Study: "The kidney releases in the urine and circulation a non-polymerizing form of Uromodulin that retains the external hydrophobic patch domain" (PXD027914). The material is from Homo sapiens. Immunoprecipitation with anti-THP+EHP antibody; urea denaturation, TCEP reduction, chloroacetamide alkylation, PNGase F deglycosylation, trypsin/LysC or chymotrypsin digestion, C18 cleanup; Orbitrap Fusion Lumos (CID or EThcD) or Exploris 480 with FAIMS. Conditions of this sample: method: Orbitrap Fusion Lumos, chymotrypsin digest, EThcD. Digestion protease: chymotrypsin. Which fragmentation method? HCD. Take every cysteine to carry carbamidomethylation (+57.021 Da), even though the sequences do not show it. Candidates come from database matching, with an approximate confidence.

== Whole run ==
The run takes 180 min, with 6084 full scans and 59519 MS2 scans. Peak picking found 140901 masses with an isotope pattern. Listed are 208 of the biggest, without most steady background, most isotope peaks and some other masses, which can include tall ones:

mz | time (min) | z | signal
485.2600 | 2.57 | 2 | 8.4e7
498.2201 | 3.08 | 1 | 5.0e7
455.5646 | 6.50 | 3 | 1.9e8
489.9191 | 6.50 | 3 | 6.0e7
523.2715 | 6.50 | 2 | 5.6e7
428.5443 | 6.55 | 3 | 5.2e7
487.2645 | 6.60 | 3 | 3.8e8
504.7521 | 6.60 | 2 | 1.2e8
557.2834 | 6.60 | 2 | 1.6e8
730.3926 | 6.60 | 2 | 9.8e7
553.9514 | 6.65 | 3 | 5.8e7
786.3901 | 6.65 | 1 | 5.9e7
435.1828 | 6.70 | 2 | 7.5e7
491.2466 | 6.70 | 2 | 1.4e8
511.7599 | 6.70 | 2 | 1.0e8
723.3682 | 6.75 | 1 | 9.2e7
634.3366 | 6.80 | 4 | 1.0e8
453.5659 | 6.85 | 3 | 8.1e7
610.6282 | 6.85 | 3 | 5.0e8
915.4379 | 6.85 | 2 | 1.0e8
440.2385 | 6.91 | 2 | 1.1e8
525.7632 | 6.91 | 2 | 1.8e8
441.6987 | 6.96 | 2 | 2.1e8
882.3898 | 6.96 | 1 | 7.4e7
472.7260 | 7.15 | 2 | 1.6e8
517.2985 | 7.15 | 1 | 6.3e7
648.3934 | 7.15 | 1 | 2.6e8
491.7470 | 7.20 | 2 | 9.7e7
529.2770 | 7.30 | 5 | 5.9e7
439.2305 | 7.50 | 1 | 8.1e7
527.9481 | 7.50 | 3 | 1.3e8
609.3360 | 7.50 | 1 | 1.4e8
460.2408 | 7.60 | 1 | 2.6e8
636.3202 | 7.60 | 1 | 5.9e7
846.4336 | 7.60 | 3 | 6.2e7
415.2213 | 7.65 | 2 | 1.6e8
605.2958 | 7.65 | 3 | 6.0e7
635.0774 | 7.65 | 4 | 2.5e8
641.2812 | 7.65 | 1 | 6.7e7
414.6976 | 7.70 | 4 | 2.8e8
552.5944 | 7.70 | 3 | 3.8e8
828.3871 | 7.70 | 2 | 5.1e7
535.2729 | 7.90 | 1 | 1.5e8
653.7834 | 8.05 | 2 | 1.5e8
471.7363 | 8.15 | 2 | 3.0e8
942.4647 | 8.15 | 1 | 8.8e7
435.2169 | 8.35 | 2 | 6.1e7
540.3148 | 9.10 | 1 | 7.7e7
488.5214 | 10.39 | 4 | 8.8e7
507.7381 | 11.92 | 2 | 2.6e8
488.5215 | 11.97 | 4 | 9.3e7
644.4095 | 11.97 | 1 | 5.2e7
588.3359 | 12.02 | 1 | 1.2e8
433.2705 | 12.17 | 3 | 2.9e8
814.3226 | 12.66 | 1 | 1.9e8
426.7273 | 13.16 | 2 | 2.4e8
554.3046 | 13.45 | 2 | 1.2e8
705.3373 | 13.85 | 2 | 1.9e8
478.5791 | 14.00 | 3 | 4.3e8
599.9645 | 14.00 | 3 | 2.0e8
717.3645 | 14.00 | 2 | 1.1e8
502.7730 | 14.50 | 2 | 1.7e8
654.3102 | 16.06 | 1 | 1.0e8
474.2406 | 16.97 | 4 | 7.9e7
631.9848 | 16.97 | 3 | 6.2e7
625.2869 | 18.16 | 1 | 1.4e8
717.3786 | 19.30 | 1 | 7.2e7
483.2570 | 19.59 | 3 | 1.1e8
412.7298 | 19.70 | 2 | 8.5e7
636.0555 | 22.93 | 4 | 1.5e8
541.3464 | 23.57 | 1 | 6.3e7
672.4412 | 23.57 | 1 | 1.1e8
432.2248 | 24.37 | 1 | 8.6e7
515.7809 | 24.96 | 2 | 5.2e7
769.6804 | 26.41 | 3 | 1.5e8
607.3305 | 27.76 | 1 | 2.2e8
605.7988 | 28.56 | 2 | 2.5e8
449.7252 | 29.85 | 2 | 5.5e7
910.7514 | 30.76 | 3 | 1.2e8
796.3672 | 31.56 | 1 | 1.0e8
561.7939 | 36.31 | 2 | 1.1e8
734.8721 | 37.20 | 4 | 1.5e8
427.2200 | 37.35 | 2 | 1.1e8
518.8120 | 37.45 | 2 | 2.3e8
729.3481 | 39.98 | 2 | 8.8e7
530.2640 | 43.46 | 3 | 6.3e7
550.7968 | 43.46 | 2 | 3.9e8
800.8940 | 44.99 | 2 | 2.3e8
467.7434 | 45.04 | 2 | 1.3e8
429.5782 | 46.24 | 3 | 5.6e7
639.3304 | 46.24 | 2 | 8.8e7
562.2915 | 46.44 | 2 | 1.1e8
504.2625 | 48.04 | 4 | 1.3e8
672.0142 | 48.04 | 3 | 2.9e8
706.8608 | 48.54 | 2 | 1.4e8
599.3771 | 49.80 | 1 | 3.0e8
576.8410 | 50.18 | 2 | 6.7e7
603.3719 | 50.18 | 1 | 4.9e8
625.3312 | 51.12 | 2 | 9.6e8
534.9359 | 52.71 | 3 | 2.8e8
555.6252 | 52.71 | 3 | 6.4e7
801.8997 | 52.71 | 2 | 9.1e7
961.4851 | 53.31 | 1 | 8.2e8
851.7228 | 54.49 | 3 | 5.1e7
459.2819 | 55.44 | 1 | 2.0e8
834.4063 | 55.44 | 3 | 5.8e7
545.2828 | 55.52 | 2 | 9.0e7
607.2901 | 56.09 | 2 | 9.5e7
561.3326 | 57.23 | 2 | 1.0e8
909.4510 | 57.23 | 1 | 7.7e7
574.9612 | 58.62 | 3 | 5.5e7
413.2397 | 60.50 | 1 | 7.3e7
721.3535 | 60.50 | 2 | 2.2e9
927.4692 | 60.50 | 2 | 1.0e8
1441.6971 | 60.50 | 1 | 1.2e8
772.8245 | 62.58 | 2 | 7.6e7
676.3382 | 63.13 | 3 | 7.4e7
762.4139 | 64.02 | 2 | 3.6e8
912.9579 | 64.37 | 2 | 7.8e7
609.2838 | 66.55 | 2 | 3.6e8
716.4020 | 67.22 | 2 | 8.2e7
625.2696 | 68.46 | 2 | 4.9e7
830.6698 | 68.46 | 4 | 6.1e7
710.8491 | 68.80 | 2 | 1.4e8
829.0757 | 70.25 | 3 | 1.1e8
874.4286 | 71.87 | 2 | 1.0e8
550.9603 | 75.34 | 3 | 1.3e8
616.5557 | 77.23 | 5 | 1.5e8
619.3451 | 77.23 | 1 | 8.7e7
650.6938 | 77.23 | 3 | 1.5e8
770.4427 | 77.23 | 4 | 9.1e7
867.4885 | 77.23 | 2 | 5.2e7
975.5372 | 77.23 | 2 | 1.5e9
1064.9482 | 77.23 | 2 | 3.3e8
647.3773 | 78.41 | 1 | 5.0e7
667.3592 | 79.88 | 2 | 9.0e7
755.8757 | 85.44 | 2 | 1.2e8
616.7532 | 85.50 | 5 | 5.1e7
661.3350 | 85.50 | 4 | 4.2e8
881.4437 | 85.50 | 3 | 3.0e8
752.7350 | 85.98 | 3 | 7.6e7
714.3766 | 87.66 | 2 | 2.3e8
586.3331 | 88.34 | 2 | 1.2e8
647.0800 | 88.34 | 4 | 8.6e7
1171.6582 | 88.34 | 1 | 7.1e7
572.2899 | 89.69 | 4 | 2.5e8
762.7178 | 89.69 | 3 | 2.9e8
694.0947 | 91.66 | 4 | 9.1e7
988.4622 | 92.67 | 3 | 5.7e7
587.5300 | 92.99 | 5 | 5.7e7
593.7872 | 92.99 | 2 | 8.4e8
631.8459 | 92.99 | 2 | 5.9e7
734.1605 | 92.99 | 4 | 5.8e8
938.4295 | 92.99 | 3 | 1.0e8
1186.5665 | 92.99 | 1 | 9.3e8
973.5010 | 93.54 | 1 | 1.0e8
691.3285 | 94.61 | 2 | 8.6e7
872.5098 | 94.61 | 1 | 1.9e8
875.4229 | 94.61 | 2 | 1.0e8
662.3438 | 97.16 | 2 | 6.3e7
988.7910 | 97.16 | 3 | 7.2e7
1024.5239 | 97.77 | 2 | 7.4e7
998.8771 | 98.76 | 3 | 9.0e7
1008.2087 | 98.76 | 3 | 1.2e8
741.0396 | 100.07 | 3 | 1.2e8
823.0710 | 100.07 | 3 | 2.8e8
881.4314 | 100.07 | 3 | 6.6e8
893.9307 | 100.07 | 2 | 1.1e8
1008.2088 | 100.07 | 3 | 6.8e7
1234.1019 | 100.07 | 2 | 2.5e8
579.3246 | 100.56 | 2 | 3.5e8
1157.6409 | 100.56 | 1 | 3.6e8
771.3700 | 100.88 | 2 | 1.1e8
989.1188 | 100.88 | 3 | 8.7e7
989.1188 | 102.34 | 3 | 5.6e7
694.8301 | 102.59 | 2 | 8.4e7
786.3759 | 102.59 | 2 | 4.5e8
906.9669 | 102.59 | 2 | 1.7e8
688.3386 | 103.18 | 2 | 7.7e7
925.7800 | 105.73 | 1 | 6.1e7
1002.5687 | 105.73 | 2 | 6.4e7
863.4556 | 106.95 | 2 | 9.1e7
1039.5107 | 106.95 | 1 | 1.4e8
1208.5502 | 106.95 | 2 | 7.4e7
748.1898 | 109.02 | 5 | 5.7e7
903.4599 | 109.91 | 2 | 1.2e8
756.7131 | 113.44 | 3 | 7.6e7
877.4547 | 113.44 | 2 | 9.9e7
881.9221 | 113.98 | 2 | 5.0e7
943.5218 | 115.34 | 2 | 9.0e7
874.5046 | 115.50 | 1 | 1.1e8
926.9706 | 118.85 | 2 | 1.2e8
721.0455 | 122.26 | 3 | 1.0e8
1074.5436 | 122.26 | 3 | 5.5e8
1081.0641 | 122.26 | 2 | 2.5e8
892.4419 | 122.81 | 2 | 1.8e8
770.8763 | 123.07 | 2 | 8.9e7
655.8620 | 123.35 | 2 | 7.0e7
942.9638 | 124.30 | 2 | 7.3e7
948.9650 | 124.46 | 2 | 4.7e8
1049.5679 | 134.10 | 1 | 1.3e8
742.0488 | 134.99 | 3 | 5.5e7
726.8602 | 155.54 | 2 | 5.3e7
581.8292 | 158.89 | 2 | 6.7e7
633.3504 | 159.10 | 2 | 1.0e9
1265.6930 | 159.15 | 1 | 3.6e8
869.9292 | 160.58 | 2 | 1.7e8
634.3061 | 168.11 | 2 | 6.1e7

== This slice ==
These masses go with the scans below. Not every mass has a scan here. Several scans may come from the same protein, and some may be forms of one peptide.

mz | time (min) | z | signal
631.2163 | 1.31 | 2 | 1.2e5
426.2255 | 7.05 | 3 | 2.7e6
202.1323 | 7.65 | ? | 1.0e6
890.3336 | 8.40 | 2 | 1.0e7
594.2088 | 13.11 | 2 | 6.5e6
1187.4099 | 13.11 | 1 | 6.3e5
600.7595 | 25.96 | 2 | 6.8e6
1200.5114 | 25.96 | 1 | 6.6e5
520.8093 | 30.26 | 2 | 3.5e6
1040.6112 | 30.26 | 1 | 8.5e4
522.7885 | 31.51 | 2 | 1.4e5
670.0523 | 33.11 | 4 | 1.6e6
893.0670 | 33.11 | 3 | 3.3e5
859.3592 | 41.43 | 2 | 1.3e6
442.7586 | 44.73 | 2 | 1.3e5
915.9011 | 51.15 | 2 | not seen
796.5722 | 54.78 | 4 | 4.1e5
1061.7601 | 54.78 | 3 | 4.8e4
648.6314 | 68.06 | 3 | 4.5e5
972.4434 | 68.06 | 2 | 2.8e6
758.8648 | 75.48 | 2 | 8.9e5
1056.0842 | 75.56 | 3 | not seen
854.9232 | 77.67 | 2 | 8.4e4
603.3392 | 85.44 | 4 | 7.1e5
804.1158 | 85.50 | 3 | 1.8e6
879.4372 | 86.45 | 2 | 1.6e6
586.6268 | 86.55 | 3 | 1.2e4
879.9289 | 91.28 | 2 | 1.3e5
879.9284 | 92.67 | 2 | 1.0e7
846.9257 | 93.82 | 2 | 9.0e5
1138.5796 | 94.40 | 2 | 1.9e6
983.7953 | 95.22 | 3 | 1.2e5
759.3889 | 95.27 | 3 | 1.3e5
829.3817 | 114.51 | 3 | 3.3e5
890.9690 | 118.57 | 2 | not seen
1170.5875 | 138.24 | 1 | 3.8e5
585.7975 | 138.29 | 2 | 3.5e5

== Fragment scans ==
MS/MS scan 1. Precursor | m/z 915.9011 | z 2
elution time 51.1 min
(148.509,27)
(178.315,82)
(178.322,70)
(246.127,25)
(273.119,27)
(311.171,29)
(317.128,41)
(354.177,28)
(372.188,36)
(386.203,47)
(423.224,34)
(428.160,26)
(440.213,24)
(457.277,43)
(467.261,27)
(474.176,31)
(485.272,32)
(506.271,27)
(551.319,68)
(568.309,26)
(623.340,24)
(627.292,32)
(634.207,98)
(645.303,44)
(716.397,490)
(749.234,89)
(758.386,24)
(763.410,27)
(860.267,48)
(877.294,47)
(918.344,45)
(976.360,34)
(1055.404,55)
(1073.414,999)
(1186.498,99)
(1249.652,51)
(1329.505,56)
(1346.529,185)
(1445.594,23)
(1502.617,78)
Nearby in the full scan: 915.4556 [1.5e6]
Ions assigned: internal SQG (273.119), b3-H2O (311.171), internal GVC (317.128), internal SQGV (372.188), b4 (386.203), internal PVQD (440.213), a5 (457.277), b5-H2O (467.261), y4 (474.176), b5 (485.272), b6-H2O (627.292), y5 (634.207), b6 (645.303), y6 (749.234), b7 (758.386), y7-NH3 (860.267), y7 (877.294), y8 (976.360), y9-H2O (1055.404), y9 (1073.414), y10 (1186.498), y11-NH3 (1329.505), y11 (1346.529), y12 (1445.594), y13 (1502.617)
Best candidate: LSQGVCIPVQDCGCTH
Match confidence: 99%
Other contenders: n/a
Source protein: IgGFc-binding protein (FCGBP, Q9Y6R7)

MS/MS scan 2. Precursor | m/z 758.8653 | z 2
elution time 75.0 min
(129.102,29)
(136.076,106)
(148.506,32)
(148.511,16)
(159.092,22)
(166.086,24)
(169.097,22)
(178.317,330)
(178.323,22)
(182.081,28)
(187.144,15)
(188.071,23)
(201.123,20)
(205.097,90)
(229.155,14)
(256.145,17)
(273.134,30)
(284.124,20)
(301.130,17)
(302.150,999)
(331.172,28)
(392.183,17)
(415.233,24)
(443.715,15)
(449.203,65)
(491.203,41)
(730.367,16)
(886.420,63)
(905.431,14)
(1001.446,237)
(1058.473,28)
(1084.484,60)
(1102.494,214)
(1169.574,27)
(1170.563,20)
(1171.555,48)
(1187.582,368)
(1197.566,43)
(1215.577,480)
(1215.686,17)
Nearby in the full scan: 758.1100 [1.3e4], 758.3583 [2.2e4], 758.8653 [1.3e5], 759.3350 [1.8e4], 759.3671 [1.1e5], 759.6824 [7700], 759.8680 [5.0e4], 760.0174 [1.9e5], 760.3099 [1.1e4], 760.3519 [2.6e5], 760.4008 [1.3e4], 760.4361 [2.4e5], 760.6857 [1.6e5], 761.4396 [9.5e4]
Ions assigned: immonium W (159.092), y1 (205.097), y2 (302.150), b3 (331.172), y3 (415.233), b8²⁺ (443.715), b4 (491.203), b8 (886.420), b9 (1001.446), b10-H2O (1084.484), b10 (1102.494), a11 (1187.582), b11-H2O (1197.566), b11 (1215.577)
Best candidate: SSRCPGLQN[+0.9840]TIPW
Match confidence: 99%
Other contenders: n/a
Source protein: IgGFc-binding protein (FCGBP, Q9Y6R7)

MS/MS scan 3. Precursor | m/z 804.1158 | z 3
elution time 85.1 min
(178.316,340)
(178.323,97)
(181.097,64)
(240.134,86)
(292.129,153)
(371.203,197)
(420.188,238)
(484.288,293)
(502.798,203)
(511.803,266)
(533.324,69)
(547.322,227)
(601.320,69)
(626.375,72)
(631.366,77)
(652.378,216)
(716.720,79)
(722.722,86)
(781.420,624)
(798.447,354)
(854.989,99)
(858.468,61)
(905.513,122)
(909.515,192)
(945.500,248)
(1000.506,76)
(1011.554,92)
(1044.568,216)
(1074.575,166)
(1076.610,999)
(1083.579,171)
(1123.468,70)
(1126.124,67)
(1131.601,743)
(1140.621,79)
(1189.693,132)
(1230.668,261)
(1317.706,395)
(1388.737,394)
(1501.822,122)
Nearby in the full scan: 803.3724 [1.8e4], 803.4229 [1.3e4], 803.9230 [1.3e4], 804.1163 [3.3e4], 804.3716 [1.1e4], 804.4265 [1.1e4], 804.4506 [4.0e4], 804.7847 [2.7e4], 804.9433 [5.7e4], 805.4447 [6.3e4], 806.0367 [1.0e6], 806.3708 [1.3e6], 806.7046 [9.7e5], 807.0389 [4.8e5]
Ions assigned: b3 (371.203), b4 (484.288), b9-H2O²⁺ (502.798), b9²⁺ (511.803), b10²⁺ (547.322), y6 (601.320), b12-H2O²⁺ (631.366), b6 (652.378), b7 (781.420), precursor-NH3³⁺ (798.447), b16²⁺ (854.989), y8 (858.468), b17²⁺ (905.513), b8 (909.515), y9 (945.500), b19²⁺ (1011.554), y10 (1044.568), b21-H2O²⁺ (1074.575), b10-NH3 (1076.610), b21²⁺ (1083.579), y11 (1131.601), y12 (1230.668), y13 (1317.706), y14 (1388.737), y15 (1501.822)
Best candidate: RVDLPAEKLASVSVSRTPDGSLL
Match confidence: 99%
Other contenders: n/a
Source protein: IgGFc-binding protein (FCGBP, Q9Y6R7)

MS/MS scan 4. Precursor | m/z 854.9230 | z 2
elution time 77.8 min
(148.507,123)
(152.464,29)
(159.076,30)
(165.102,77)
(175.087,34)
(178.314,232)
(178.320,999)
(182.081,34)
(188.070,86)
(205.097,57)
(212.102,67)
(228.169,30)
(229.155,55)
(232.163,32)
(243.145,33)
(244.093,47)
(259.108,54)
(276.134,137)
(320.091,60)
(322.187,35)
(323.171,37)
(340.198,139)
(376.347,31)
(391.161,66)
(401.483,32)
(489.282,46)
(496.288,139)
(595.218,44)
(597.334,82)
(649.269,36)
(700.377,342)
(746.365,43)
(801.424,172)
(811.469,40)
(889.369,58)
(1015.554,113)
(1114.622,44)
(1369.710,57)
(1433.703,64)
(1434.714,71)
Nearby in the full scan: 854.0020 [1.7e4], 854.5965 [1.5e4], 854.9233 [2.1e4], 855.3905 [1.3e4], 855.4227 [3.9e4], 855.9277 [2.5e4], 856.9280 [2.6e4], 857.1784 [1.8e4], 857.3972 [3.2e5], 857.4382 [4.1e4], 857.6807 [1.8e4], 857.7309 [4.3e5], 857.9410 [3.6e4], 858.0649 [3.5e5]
Ions assigned: y1 (205.097), b2-NH3 (259.108), b2 (276.134), internal DGM[+15.9949] (320.091), internal PNK (340.198), b3 (391.161), y4 (489.282), internal PNKGV (496.288), b5 (595.218), y6 (700.377), y7 (801.424), y9 (1015.554), y10 (1114.622), y13-CH4SO (1369.710), y13 (1433.703), y13 isotope (1434.714)
Best candidate: FQDGM[+15.9949]VTLTPNKGVW
Match confidence: 99%
Other contenders: n/a
Source protein: IgGFc-binding protein (FCGBP, Q9Y6R7)

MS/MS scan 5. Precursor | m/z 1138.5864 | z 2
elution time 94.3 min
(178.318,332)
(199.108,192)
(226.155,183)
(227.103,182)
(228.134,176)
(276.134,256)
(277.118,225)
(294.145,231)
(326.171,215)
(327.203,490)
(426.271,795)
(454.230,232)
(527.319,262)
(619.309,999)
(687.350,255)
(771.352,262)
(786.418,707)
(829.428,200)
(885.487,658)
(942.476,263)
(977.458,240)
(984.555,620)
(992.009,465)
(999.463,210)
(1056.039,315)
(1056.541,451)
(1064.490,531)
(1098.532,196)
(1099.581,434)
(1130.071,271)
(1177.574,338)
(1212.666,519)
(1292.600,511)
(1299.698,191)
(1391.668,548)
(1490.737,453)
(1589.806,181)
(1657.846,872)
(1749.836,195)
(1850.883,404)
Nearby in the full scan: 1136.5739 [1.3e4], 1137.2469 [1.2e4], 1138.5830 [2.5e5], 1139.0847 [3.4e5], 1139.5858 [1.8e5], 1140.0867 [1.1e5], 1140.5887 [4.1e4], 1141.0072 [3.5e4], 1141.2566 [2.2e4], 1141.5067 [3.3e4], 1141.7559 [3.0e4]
Ions assigned: b2 (199.108), internal PK (226.155), internal PE (227.103), internal VQ (228.134), y2-H2O (276.134), y2-NH3 (277.118), y2 (294.145), internal PEV (326.171), b3 (327.203), b4 (426.271), internal PEVQ (454.230), b5 (527.319), y5 (619.309), b6 (687.350), b7 (786.418), b15²⁺ (829.428), b8 (885.487), b17²⁺ (942.476), y8 (977.458), b9 (984.555), b18²⁺ (992.009), b19²⁺ (1056.039), b19²⁺ isotope (1056.541), y9 (1064.490), b10 (1099.581), precursor-NH3²⁺ (1130.071), y10 (1177.574), b11 (1212.666), y11 (1292.600), b12 (1299.698), y12 (1391.668), y13 (1490.737), y14 (1589.806), b15 (1657.846), y15 (1749.836), y16 (1850.883)
Best candidate: TPKVTCVVVDISKDDPEVQF
Match confidence: 90%
Other contenders: n/a

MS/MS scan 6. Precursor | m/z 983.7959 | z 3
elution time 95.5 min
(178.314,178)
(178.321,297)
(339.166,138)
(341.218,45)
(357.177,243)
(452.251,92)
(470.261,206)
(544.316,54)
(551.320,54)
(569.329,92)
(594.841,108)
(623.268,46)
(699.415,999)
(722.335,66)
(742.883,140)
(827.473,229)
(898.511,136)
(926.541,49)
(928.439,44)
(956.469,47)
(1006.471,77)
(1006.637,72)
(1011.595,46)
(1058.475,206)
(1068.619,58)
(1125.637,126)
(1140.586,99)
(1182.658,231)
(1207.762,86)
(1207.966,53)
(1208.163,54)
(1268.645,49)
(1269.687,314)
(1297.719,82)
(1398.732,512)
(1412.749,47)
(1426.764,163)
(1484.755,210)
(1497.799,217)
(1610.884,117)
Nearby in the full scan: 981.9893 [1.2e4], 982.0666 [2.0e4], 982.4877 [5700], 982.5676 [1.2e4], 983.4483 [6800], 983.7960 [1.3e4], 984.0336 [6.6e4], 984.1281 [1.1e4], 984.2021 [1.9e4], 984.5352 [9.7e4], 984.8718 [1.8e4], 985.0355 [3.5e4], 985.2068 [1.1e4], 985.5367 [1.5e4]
Ions assigned: b18²⁺ (1006.471), b9 (1058.475)
Best candidate: KCQPVDCGIPESIENGKVEDPESTLF isolated at M+1
Match confidence: 45%
Other contenders: n/a
Source protein: Complement C1s subcomponent (C1S, P09871), if the peptide is right

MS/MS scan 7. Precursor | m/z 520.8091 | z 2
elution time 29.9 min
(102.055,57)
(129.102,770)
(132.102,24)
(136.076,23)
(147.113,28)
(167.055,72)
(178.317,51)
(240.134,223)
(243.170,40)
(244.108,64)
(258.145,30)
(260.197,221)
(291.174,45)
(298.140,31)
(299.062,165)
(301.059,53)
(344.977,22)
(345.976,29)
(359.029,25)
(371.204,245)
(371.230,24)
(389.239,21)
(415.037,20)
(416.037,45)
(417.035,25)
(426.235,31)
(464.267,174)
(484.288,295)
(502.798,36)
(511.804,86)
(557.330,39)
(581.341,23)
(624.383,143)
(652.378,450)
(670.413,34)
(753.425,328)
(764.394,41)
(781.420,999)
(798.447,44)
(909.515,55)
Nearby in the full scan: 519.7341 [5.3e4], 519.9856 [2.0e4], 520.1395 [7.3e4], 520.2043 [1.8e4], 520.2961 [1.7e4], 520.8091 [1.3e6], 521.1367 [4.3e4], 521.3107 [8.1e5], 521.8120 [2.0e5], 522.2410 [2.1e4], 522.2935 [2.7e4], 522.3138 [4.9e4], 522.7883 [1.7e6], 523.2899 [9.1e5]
Compared with scan 3, this peptide measures about 1369.72 Da lighter. The peaks in common include scan 3's b3, b4, b6, b7 and b8. Shifted by that mass: that scan's y15 to 132.102 (y1 here).
Ions assigned: immonium E (102.055), y1 (132.102), internal EK-H2O (240.134), y2-NH3 (243.170), internal EK (258.145), y2 (260.197), b5²⁺ (291.174), internal PAE (298.140), b3 (371.204), y3-H2O (371.230), y3 (389.239), internal PAEK (426.235), b4 (484.288), precursor-H2O²⁺ (511.804), y5 (557.330), b5 (581.341), a6 (624.383), b6 (652.378), y6 (670.413), a7 (753.425), b7-NH3 (764.394), b7 (781.420), b8 (909.515)
Best candidate: RVDLPAEKL
Match confidence: 99%
Other contenders: n/a
Source protein: IgGFc-binding protein (FCGBP, Q9Y6R7)

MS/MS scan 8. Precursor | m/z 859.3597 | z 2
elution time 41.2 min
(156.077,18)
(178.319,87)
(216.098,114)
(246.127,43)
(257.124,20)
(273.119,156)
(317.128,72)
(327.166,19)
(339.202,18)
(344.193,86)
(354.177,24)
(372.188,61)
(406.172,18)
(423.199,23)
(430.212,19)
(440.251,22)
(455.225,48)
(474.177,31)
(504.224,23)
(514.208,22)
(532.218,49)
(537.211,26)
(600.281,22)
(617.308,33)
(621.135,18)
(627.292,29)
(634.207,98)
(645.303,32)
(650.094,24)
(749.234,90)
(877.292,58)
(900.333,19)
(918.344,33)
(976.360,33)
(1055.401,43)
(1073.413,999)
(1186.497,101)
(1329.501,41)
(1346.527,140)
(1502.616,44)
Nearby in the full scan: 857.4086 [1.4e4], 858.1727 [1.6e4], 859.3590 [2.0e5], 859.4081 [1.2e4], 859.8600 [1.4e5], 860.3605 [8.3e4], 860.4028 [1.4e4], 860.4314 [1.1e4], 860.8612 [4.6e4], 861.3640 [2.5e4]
Compared with scan 1, the neutral mass is about 113.08 Da lighter. The peaks in common include scan 1's y5, y6, y7, y8, y9, y10, y11 and y13. Moved by the same mass: scan 1's b4 to 273.119 (b3 here), b5 to 372.188 (b4 here), b6 to 532.218 (b5 here), b7 to 645.303 (b6 here).
Ions assigned: y1 (156.077), b2 (216.098), y2 (257.124), b3 (273.119), internal GVC (317.128), a4 (344.193), b4-H2O (354.177), b4 (372.188), internal GVCI (430.212), y4 (474.177), a5 (504.224), b5-H2O (514.208), b5 (532.218), y9²⁺ (537.211), a6 (617.308), b6-H2O (627.292), y5 (634.207), b6 (645.303), y6 (749.234), y7 (877.292), y8 (976.360), y9-H2O (1055.401), y9 (1073.413), y10 (1186.497), y11-NH3 (1329.501), y11 (1346.527), y13 (1502.616)
Best candidate: SQGVCIPVQDCGCTH
Match confidence: 99%
Other contenders: n/a
Source protein: IgGFc-binding protein (FCGBP, Q9Y6R7)

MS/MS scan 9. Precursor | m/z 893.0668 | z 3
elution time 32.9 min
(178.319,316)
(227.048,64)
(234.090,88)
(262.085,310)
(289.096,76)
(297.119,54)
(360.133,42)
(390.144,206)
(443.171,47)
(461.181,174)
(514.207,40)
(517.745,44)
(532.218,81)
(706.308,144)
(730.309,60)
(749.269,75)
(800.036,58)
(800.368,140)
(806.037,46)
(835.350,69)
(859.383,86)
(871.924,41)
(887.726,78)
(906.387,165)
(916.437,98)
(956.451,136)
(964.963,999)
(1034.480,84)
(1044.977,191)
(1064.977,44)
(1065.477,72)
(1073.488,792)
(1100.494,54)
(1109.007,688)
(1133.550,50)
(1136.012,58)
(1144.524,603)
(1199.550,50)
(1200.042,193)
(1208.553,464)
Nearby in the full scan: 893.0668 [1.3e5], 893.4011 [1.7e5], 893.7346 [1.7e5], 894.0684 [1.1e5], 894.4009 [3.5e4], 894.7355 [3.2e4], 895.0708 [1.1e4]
Ions assigned: a2 (234.090), b2 (262.085), internal CQ (289.096), internal CQA (360.133), b3 (390.144), b4-H2O (443.171), b4 (461.181), b5-H2O (514.207), y8²⁺ (517.745), b5 (532.218), y5 (706.308), b7 (749.269), y21³⁺ (806.037), y6 (835.350), y22³⁺ (859.383), y7 (906.387), y15²⁺ (916.437), y16-NH3²⁺ (956.451), y16²⁺ (964.963), y8 (1034.480), y17²⁺ (1044.977), y18-NH3²⁺ (1064.977), y18-NH3²⁺ isotope (1065.477), y18²⁺ (1073.488), y19-NH3²⁺ (1100.494), y19²⁺ (1109.007), y9 (1133.550), y20-NH3²⁺ (1136.012), y20²⁺ (1144.524), y21-H2O²⁺ (1199.550), y21-NH3²⁺ (1200.042), y21²⁺ (1208.553)
Best candidate: TCQAAGCPPGRVCEVKAEARNCW
Match confidence: 99%
Other contenders: n/a
Source protein: IgGFc-binding protein (FCGBP, Q9Y6R7)

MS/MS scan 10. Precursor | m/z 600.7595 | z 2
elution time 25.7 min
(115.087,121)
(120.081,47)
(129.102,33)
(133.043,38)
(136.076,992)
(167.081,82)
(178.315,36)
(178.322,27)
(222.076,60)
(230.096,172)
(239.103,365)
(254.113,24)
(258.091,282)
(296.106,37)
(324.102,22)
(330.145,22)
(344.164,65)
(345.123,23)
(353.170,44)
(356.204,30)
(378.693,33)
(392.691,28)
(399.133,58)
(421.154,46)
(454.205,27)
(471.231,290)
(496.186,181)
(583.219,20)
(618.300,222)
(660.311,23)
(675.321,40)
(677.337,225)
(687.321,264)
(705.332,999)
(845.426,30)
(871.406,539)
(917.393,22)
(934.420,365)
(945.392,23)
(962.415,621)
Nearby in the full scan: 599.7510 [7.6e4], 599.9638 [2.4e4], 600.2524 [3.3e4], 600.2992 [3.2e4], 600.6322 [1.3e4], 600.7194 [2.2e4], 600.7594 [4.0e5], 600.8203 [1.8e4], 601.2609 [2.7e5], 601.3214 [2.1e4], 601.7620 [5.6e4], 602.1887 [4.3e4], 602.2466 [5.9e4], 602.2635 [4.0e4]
Ions assigned: immonium F (120.081), immonium C(cam) (133.043), immonium Y (136.076), internal PC-CO (230.096), y2 (239.103), internal PC (258.091), internal CY-CO (296.106), internal CY (324.102), b6-H2O²⁺ (344.164), internal SPC (345.123), b6²⁺ (353.170), b3 (356.204), b7-H2O²⁺ (392.691), y3 (399.133), internal PCY (421.154), b4-NH3 (454.205), b4 (471.231), y4 (496.186), y5 (583.219), b5 (618.300), a6 (677.337), b6-H2O (687.321), b6 (705.332), a8 (934.420), b8-NH3 (945.392), b8 (962.415)
Best candidate: RAQDFSPCYG
Match confidence: 99%
Other contenders: n/a
Source protein: IgGFc-binding protein (FCGBP, Q9Y6R7)

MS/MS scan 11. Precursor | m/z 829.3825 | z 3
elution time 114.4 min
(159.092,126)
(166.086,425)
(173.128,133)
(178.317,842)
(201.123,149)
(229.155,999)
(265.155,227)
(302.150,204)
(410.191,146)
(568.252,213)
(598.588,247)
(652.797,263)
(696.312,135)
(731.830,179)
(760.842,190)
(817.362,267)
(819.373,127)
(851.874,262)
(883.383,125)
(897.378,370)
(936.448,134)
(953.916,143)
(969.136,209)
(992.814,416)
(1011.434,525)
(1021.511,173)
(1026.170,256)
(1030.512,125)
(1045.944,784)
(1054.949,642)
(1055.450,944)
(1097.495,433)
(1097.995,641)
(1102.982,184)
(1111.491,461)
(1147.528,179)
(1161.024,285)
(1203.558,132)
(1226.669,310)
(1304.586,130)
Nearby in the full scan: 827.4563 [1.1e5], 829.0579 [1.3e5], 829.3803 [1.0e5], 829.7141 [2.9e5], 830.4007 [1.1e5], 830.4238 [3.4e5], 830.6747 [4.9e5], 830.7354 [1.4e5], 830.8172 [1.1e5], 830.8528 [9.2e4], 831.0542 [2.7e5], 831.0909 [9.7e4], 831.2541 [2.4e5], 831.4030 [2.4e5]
Ions assigned: y1 (166.086), internal SL-CO (173.128), internal SL (201.123), y2 (265.155), b6²⁺ (410.191), b11²⁺ (652.797), b12²⁺ (696.312), b13²⁺ (731.830), b15²⁺ (817.362), b6 (819.373), b16²⁺ (897.378), b17²⁺ (953.916), b18²⁺ (1011.434), b19-H2O²⁺ (1045.944), b19²⁺ (1054.949), b19²⁺ isotope (1055.450), b20-NH3²⁺ (1102.982), b20²⁺ (1111.491), b21²⁺ (1161.024), b11 (1304.586)
Best candidate: RREDFDVEAADSAGNCLDSLVF
Match confidence: 99%
Other contenders: n/a
Source protein: Complement C1s subcomponent (C1S, P09871)

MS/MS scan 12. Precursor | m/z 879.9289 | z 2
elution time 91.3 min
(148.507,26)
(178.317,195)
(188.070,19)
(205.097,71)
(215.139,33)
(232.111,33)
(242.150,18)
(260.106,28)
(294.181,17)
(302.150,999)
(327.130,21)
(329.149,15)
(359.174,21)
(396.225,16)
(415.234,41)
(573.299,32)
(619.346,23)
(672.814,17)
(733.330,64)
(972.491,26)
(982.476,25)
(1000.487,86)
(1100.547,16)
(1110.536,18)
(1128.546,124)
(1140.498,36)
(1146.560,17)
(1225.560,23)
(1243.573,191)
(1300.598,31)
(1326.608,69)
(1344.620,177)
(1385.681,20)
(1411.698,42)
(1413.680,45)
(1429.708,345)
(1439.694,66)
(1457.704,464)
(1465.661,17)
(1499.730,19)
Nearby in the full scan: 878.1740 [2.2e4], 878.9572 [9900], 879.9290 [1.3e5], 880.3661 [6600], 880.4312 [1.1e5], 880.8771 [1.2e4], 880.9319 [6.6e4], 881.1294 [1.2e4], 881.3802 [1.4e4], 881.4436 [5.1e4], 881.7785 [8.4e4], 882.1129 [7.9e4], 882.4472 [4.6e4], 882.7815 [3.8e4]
Against scan 2, the neutral mass is about 242.13 Da heavier. Recurring here: scan 2's y1, y2 and y3. Moved by the same mass: scan 2's b3 to 573.299 (b5 here), b4 to 733.330 (b6 here), b8 to 1128.546 (b10 here), b9 to 1243.573 (b11 here), b10 to 1344.620 (b12 here).
Ions assigned: y1 (205.097), a2 (215.139), internal LQ (242.150), y2 (302.150), internal PGLQ (396.225), y3 (415.234), b5 (573.299), b12²⁺ (672.814), b6 (733.330), a9 (972.491), b9-H2O (982.476), b9 (1000.487), a10 (1100.547), b10-H2O (1110.536), b10 (1128.546), b11-H2O (1225.560), b11 (1243.573), b12-H2O (1326.608), b12 (1344.620), a13 (1429.708), b13-H2O (1439.694), b13 (1457.704)
Best candidate: ELSSRCPGLQN[+0.9840]TIPW
Match confidence: 99%
Other contenders: n/a
Source protein: IgGFc-binding protein (FCGBP, Q9Y6R7)

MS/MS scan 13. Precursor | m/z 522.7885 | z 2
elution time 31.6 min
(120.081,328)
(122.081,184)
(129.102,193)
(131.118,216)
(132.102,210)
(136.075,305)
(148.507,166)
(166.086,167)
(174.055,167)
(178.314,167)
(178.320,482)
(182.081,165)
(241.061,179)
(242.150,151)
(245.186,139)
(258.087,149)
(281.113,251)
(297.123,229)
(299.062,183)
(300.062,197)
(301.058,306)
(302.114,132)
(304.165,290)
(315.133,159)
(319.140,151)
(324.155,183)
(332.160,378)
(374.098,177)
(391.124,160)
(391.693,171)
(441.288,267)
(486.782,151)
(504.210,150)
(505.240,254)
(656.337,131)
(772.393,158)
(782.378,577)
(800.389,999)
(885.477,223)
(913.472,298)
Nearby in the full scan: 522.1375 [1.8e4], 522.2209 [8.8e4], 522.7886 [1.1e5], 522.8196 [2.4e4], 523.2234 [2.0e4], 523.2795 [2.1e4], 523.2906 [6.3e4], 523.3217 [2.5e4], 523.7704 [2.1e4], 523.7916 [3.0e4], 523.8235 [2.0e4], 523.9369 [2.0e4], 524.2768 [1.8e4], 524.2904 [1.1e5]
Ions assigned: y1 (132.102), y2 (245.186), b8-H2O²⁺ (391.693), b6 (656.337), a8 (772.393), b8-H2O (782.378), b8 (800.389), a9 (885.477), b9 (913.472)
Best candidate: VSRTPDGSLL
Match confidence: 80%
Other contenders: n/a
Source protein: IgGFc-binding protein (FCGBP, Q9Y6R7), if the peptide is right

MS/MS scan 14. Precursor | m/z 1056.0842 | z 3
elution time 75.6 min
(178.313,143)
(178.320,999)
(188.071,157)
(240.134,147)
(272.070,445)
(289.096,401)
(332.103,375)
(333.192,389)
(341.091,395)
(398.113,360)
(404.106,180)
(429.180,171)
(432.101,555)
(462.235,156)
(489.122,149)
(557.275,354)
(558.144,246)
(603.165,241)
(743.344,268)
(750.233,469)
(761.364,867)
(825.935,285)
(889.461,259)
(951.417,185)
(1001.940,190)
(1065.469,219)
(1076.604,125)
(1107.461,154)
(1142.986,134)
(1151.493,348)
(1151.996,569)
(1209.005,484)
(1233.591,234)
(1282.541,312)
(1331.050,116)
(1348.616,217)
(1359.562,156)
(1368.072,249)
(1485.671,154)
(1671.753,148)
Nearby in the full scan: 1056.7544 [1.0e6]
Ions assigned: none made
Best candidate: no reliable match

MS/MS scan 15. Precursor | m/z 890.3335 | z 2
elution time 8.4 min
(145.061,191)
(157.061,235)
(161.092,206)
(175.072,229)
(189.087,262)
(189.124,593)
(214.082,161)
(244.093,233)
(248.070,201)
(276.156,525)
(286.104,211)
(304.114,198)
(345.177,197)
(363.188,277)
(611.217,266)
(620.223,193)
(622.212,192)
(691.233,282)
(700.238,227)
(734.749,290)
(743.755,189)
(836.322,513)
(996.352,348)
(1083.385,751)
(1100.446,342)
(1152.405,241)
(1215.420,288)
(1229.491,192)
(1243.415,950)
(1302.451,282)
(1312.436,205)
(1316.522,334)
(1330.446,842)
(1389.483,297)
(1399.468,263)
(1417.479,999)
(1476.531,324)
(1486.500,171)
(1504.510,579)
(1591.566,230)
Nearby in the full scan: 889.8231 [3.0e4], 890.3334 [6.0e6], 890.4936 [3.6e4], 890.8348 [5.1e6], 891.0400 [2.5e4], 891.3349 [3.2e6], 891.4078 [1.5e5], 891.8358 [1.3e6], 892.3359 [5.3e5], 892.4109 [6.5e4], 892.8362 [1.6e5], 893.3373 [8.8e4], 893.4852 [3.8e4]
Ions assigned: internal SG (145.061), internal SS-H2O (157.061), a2 (161.092), internal SS (175.072), b2 (189.087), y2 (189.124), internal CS (248.070), y3 (276.156), b3-H2O (286.104), b3 (304.114), y4-H2O (345.177), y4 (363.188), b10²⁺ (622.212), b12-H2O²⁺ (700.238), b13-H2O²⁺ (743.755), b7 (836.322), b8 (996.352), b9 (1083.385), y10 (1100.446), a10 (1215.420), y11 (1229.491), b10 (1243.415), a11 (1302.451), b11-H2O (1312.436), y12 (1316.522), b11 (1330.446), a12 (1389.483), b12-H2O (1399.468), b12 (1417.479), b13-H2O (1486.500), b13 (1504.510)
Best candidate: TSDCSERCSCSSSSGL
Match confidence: 99%
Other contenders: n/a
Source protein: IgGFc-binding protein (FCGBP, Q9Y6R7)

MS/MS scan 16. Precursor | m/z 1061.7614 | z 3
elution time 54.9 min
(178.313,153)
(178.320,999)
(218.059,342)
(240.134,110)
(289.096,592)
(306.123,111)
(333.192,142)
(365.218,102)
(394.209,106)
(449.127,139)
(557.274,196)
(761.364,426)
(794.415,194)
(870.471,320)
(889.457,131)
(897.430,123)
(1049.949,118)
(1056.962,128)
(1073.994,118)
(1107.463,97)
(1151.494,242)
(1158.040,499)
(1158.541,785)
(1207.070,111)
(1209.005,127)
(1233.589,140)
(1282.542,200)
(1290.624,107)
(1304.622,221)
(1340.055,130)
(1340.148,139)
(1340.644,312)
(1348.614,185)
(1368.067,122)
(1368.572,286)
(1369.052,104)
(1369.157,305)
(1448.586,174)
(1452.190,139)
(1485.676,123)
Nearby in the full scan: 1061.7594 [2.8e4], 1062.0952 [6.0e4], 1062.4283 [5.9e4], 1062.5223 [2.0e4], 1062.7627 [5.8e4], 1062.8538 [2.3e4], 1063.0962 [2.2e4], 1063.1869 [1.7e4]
Ions assigned: b2 (218.059), b3 (289.096), y2 (333.192), b4 (449.127), internal PAMEK (557.274), y6 (761.364), y7 (889.457), y17-NH3²⁺ (1056.962), y19²⁺ (1151.494), y20²⁺ (1209.005), y10 (1233.589), y21²⁺ (1282.542), y11 (1348.614), y23²⁺ (1368.067), y23²⁺ isotope (1368.572), y12 (1485.676)
Best candidate: CGACGNFDGDQTNDWHDSQEKPAMEKW
Match confidence: 90%
Other contenders: n/a
Source protein: IgGFc-binding protein (FCGBP, Q9Y6R7)

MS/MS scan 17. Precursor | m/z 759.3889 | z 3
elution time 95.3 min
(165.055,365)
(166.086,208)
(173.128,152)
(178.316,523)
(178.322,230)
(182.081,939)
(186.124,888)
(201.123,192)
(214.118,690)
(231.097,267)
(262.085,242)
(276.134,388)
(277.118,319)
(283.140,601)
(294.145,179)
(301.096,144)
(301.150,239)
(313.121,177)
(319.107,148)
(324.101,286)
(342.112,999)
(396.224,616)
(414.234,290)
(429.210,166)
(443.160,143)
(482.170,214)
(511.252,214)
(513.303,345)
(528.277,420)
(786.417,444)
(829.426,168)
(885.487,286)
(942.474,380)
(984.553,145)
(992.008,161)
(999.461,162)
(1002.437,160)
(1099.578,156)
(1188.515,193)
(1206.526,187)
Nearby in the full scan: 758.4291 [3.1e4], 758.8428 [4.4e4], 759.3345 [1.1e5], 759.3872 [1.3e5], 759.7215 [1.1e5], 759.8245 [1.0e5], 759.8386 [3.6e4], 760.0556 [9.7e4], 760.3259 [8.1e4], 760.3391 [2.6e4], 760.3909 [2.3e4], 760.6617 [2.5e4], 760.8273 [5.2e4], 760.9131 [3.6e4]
The same neutral mass as scan 5, at another charge. Shared peaks include scan 5's b7, b8, b9, b10, b15²⁺, b17²⁺, b18²⁺ and y2.
Ions assigned: y1 (166.086), y2-H2O (276.134), y2-NH3 (277.118), y2 (294.145), b7 (786.417), b15²⁺ (829.426), b8 (885.487), b17²⁺ (942.474), b9 (984.553), b18²⁺ (992.008), b10 (1099.578)
Best candidate: TPKVTCVVVDISKDDPEVQF
Match confidence: 90%
Other contenders: n/a

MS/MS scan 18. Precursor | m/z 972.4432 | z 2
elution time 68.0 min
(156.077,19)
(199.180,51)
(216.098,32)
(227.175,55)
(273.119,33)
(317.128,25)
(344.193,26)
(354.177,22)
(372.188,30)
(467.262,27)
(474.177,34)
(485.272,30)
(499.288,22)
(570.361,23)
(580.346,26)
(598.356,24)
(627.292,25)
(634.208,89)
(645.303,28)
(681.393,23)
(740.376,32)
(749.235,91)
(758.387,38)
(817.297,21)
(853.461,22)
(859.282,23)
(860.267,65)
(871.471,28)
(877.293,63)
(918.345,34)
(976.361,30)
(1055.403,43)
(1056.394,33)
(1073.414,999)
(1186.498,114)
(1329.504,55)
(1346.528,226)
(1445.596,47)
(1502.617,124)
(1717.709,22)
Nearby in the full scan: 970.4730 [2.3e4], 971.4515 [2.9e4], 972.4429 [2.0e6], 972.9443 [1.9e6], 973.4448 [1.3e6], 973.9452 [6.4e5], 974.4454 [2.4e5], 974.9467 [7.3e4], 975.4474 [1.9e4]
Compared with scan 1, the neutral mass is about 113.08 Da heavier. The peaks in common include scan 1's y6, y7, y8, y9, y10, y11, y12 and y13. Shifted by that mass: scan 1's b4 to 499.288 (b5 here), b5 to 598.356 (b6 here), b6 to 758.387 (b7 here), b7 to 871.471 (b8 here).
Ions assigned: y1 (156.077), a2 (199.180), internal SQ (216.098), b2 (227.175), internal SQG (273.119), internal GVC (317.128), internal SQGV (372.188), y4 (474.177), b5 (499.288), a6 (570.361), b6-H2O (580.346), b6 (598.356), y5 (634.208), b7-H2O (740.376), y6 (749.235), b7 (758.387), b8-H2O (853.461), y7-H2O (859.282), y7-NH3 (860.267), b8 (871.471), y7 (877.293), y8 (976.361), y9-H2O (1055.403), y9-NH3 (1056.394), y9 (1073.414), y10 (1186.498), y11-NH3 (1329.504), y11 (1346.528), y12 (1445.596), y13 (1502.617), y15 (1717.709)
Best candidate: LLSQGVCIPVQDCGCTH
Match confidence: 99%
Other contenders: n/a
Source protein: IgGFc-binding protein (FCGBP, Q9Y6R7)

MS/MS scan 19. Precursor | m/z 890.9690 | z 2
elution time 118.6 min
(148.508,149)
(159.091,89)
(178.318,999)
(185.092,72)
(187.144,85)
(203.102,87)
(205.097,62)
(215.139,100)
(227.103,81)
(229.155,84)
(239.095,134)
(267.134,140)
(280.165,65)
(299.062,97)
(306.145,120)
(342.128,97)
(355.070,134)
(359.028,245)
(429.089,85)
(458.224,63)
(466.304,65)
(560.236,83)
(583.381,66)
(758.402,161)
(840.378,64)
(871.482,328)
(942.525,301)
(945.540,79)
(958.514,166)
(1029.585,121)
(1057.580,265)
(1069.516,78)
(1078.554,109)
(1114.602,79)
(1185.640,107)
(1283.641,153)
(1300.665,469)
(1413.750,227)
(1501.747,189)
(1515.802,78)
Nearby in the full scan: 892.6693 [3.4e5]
Ions assigned: y2 (267.134), b7 (758.402), b8 (871.482), b9 (958.514), a10 (1029.585), b10 (1057.580), b11 (1114.602), b12 (1185.640), b13-NH3 (1283.641), b13 (1300.665), b14 (1413.750)
Best candidate: ATRGLCVLSVGAN[+0.9840]LTTF
Match confidence: 90%
Other contenders: n/a
Source protein: IgGFc-binding protein (FCGBP, Q9Y6R7)

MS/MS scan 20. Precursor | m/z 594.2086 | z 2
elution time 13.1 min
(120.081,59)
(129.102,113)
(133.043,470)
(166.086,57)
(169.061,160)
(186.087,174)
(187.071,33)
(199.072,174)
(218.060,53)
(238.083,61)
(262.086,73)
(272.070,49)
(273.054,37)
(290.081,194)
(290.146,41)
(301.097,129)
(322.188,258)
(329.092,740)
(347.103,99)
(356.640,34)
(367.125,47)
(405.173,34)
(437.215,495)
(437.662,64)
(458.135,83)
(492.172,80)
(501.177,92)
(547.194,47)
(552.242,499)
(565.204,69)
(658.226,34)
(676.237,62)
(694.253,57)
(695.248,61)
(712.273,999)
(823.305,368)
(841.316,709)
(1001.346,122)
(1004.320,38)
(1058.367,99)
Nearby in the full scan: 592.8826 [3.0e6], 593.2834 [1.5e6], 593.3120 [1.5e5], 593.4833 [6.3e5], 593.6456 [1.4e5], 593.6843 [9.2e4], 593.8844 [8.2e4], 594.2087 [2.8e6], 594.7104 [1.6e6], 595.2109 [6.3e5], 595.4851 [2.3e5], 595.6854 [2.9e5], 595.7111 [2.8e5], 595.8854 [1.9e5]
Ions assigned: immonium F (120.081), immonium C(cam) (133.043), y1 (166.086), b2-H2O (169.061), b2 (187.071), internal GC (218.060), internal CE-CO (262.086), internal CE-H2O (272.070), internal CE (290.081), y2 (322.188), b3-H2O (329.092), b3 (347.103), y5²⁺ (356.640), y3 (437.215), b4-H2O (458.135), y7-H2O²⁺ (492.172), y7²⁺ (501.177), internal CDDR (547.194), y4 (552.242), y5-NH3 (695.248), y5 (712.273), y6-H2O (823.305), y6 (841.316), y7 (1001.346), b8-H2O (1004.320), y8 (1058.367)
Best candidate: EGCECDDRF
Match confidence: 99%
Other contenders: n/a
Source protein: IgGFc-binding protein (FCGBP, Q9Y6R7)

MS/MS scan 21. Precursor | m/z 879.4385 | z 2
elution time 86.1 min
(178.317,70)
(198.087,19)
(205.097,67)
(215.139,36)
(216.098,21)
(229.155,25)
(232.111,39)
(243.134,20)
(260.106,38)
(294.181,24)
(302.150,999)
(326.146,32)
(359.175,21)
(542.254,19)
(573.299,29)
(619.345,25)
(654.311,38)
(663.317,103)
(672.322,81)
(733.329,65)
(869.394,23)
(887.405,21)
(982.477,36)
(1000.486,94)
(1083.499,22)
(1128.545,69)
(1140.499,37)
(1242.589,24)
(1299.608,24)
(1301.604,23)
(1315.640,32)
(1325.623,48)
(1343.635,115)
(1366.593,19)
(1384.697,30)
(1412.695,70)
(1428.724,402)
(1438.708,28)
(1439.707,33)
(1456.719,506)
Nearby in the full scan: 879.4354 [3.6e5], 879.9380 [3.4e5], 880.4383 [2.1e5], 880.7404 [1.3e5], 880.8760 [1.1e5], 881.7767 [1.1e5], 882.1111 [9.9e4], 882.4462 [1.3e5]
Compared with scan 12, this peptide measures about 0.98 Da lighter. Recurring here: that scan's b5, b6, b9, b10, y1 and y2. Shifted by that mass, divided by the ion's charge: that scan's b11 to 1242.589, b12 to 1343.635, b12²⁺ to 672.322, b13 to 1456.719.
Ions assigned: internal NT-H2O (198.087), y1 (205.097), a2 (215.139), internal NT (216.098), b2 (243.134), y2 (302.150), b5 (573.299), b12-H2O²⁺ (663.317), b12²⁺ (672.322), b6 (733.329), b8-H2O (869.394), b8 (887.405), b9-H2O (982.477), b9 (1000.486), b10 (1128.545), b11 (1242.589), a12 (1315.640), b12-H2O (1325.623), b12 (1343.635), a13 (1428.724), b13-H2O (1438.708), b13-NH3 (1439.707), b13 (1456.719)
Best candidate: ELSSRCPGLQNTIPW
Match confidence: 99%
Other contenders: n/a
Source protein: IgGFc-binding protein (FCGBP, Q9Y6R7)

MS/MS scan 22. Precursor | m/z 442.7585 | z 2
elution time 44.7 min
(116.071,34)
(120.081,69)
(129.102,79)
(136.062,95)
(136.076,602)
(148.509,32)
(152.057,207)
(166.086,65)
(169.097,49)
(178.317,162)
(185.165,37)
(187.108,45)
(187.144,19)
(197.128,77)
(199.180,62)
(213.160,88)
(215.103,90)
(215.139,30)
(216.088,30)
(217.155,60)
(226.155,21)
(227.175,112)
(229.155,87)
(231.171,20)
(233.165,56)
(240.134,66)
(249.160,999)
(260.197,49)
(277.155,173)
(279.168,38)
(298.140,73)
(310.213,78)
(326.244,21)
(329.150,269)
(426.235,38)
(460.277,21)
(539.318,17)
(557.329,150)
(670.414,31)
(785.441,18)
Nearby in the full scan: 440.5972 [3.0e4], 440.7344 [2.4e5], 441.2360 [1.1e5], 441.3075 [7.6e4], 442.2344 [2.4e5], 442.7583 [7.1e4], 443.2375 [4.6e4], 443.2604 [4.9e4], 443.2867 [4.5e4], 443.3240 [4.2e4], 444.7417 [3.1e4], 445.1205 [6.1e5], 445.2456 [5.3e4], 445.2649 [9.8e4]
Compared with scan 7, the neutral mass is about 156.10 Da lighter. Shared peaks include that scan's y2, y5 and y6. Moved by the same mass: that scan's b3 to 215.103 (b2 here).
Ions assigned: a2 (187.108), b2 (215.103), y2 (260.197), y5²⁺ (279.168), y4 (460.277), y5-H2O (539.318), y5 (557.329), y6 (670.414), y7 (785.441)
Best candidate: VDLPAEKL
Match confidence: 90%
Other contenders: n/a
Source protein: IgGFc-binding protein (FCGBP, Q9Y6R7)

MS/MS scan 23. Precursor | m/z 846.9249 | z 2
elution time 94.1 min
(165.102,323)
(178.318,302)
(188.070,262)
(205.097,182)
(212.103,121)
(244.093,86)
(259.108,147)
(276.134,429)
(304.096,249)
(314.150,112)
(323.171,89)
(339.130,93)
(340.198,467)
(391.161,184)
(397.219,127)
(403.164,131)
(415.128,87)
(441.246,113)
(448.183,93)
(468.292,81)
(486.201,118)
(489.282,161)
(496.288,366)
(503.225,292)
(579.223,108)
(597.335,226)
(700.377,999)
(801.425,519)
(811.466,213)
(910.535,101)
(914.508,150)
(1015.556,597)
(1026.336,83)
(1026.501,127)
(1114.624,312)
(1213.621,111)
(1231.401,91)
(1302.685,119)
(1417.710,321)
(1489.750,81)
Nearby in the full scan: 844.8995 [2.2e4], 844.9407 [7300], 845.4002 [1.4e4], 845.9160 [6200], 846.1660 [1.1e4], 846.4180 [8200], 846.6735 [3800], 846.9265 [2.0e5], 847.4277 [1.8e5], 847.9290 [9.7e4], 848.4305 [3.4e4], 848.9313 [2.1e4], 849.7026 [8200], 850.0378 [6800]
Compared with scan 4, this peptide measures about 16.00 Da lighter. Shared peaks include scan 4's b2, b3, y1, y4, y6, y7, y9 and y10. Moved by the same mass: that scan's b5 to 579.223, y13 to 1417.710.
Ions assigned: y1 (205.097), internal PN (212.103), internal QD (244.093), b2-NH3 (259.108), b2 (276.134), internal DGM (304.096), internal PNK (340.198), b3 (391.161), internal PNKG (397.219), internal DGMV (403.164), internal TPNK (441.246), b4 (448.183), y4 (489.282), internal PNKGV (496.288), b5 (579.223), y6 (700.377), y7 (801.425), y8 (914.508), y9 (1015.556), y10 (1114.624), y12 (1302.685), y13 (1417.710)
Best candidate: FQDGMVTLTPNKGVW
Match confidence: 99%
Other contenders: n/a
Source protein: IgGFc-binding protein (FCGBP, Q9Y6R7)

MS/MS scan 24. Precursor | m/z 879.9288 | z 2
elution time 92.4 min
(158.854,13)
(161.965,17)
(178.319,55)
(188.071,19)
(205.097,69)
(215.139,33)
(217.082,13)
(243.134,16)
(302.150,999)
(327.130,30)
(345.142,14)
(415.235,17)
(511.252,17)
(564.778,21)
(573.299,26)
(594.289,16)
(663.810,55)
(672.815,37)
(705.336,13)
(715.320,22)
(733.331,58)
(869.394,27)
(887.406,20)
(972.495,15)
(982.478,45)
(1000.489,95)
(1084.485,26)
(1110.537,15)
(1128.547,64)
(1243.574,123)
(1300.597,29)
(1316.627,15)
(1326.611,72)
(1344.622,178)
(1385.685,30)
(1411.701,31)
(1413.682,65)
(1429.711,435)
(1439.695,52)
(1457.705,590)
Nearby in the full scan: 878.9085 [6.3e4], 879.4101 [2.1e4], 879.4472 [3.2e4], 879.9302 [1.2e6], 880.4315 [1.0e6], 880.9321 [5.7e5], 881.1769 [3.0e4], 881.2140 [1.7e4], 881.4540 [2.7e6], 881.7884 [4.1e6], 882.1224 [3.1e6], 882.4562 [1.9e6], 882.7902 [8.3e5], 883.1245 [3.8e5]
Same precursor as scan 12. Recurring here: that scan's b10, b11, b12, b12²⁺, b13, y1, y2 and y3.
Ions assigned: y1 (205.097), a2 (215.139), internal N[+0.9840]T (217.082), b2 (243.134), y2 (302.150), internal QN[+0.9840]T-H2O (327.130), internal QN[+0.9840]T (345.142), y3 (415.235), internal PGLQN[+0.9840] (511.252), b10²⁺ (564.778), b5 (573.299), b12-H2O²⁺ (663.810), b12²⁺ (672.815), a6 (705.336), b6-H2O (715.320), b6 (733.331), b8-H2O (869.394), b8 (887.406), a9 (972.495), b9-H2O (982.478), b9 (1000.489), b10-H2O (1110.537), b10 (1128.547), b11 (1243.574), a12 (1316.627), b12-H2O (1326.611), b12 (1344.622), a13 (1429.711), b13-H2O (1439.695), b13 (1457.705)
Best candidate: ELSSRCPGLQN[+0.9840]TIPW
Match confidence: 99%
Other contenders: n/a
Source protein: IgGFc-binding protein (FCGBP, Q9Y6R7)

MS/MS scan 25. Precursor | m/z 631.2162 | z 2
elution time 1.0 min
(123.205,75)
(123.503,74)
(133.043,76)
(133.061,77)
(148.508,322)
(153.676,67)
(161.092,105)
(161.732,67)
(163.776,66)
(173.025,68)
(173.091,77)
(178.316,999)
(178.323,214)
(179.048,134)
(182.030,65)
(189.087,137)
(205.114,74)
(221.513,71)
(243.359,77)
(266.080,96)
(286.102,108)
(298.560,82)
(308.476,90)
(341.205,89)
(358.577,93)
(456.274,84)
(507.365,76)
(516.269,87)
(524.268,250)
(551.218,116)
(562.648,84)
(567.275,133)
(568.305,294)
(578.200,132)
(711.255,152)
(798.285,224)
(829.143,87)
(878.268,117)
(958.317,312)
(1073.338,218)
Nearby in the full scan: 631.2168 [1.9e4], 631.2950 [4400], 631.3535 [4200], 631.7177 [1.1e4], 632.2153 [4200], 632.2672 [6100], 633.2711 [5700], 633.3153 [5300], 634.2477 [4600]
Compared with scan 15, this peptide measures about 518.23 Da lighter. The peaks in common include that scan's b2. Moved by the same mass: that scan's y11 to 711.255 (y5 here), y12 to 798.285 (y6 here).
Ions assigned: immonium C(cam) (133.043), a2 (161.092), y1 (179.048), b2 (189.087), y2 (266.080), b3-H2O (286.102), y5 (711.255), y6 (798.285), y7 (958.317), y8 (1073.338)
Best candidate: TSDCSERCSC
Match confidence: 99%
Other contenders: n/a
Source protein: IgGFc-binding protein (FCGBP, Q9Y6R7)

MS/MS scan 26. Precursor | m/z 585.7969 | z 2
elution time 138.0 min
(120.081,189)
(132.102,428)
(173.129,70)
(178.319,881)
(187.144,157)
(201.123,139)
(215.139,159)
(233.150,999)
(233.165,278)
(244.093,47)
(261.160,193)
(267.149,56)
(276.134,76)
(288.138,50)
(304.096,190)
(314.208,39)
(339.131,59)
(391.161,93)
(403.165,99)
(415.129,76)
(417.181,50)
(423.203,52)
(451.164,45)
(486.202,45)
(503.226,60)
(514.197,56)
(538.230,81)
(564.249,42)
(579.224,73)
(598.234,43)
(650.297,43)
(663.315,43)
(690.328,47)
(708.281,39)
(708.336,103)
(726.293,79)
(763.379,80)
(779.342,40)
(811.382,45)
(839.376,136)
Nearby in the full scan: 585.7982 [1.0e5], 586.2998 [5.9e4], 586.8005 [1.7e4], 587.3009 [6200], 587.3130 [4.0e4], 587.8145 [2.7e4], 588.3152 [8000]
Ions assigned: immonium F (120.081), y1 (132.102), internal VT-CO (173.129), internal VT (201.123), y2-H2O (215.139), y2 (233.150), a2 (233.165), internal QD (244.093), b2 (261.160), internal FQ (276.134), internal GMV (288.138), internal DGM (304.096), y3-H2O (314.208), internal FQD (391.161), internal DGMV (403.165), internal FFQ (423.203), internal FFQD (538.230), b6-H2O (690.328), b6 (708.336), a7 (811.382), b7 (839.376)
Best candidate: IFFQDGMVTL
Match confidence: 99%
Other contenders: n/a
Source protein: IgGFc-binding protein (FCGBP, Q9Y6R7)

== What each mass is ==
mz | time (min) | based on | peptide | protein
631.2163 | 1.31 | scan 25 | TSDCSERCSC | FCGBP
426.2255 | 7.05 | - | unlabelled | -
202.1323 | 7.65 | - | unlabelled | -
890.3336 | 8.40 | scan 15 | TSDCSERCSCSSSSGL | FCGBP
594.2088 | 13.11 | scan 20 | EGCECDDRF | FCGBP
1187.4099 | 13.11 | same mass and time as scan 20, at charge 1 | EGCECDDRF | FCGBP
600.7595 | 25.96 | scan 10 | RAQDFSPCYG | FCGBP
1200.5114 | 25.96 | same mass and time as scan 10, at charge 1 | RAQDFSPCYG | FCGBP
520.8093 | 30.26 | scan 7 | RVDLPAEKL | FCGBP
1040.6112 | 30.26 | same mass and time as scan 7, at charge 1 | RVDLPAEKL | FCGBP
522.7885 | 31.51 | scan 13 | VSRTPDGSLL (uncertain) | FCGBP, if the peptide is right
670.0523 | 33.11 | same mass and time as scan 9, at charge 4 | TCQAAGCPPGRVCEVKAEARNCW | FCGBP
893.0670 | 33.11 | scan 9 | TCQAAGCPPGRVCEVKAEARNCW | FCGBP
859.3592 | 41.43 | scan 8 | SQGVCIPVQDCGCTH | FCGBP
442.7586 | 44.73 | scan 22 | VDLPAEKL | FCGBP
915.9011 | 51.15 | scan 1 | LSQGVCIPVQDCGCTH | FCGBP
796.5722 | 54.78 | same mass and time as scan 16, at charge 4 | CGACGNFDGDQTNDWHDSQEKPAMEKW | FCGBP
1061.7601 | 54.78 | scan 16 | CGACGNFDGDQTNDWHDSQEKPAMEKW | FCGBP
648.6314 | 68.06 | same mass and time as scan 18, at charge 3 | LLSQGVCIPVQDCGCTH | FCGBP
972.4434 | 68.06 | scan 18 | LLSQGVCIPVQDCGCTH | FCGBP
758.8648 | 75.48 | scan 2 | SSRCPGLQN[+0.9840]TIPW | FCGBP
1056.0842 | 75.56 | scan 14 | unlabelled | -
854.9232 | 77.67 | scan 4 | FQDGM[+15.9949]VTLTPNKGVW | FCGBP
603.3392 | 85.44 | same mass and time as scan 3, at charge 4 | RVDLPAEKLASVSVSRTPDGSLL | FCGBP
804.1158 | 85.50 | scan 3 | RVDLPAEKLASVSVSRTPDGSLL | FCGBP
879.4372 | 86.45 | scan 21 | ELSSRCPGLQNTIPW | FCGBP
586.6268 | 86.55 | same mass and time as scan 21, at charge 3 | ELSSRCPGLQNTIPW | FCGBP
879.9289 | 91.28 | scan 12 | ELSSRCPGLQN[+0.9840]TIPW | FCGBP
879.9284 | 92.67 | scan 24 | ELSSRCPGLQN[+0.9840]TIPW | FCGBP
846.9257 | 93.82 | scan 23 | FQDGMVTLTPNKGVW | FCGBP
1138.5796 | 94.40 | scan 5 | TPKVTCVVVDISKDDPEVQF | -
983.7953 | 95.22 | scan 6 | KCQPVDCGIPESIENGKVEDPESTLF isolated at M+1 (only a guess) | C1S, if the peptide is right
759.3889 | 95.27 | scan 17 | TPKVTCVVVDISKDDPEVQF | -
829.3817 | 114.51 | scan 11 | RREDFDVEAADSAGNCLDSLVF | C1S
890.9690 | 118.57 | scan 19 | ATRGLCVLSVGAN[+0.9840]LTTF | FCGBP
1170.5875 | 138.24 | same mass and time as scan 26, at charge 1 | IFFQDGMVTL | FCGBP
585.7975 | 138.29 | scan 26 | IFFQDGMVTL | FCGBP

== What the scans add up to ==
- Scans 1, 2, 3, 4, 7, 8, 9, 10, 12, 15, 16, 18, 19, 20, 21, 22, 23, 24, 25 and 26: 17 peptides of IgGFc-binding protein (FCGBP, Q9Y6R7). These scans cover residues 5153-5178, 5191-5246, 5260-5274, 5296-5312, 5317-5339 and 5369-5405 of its 5405 residues. Scan 13 may belong here too.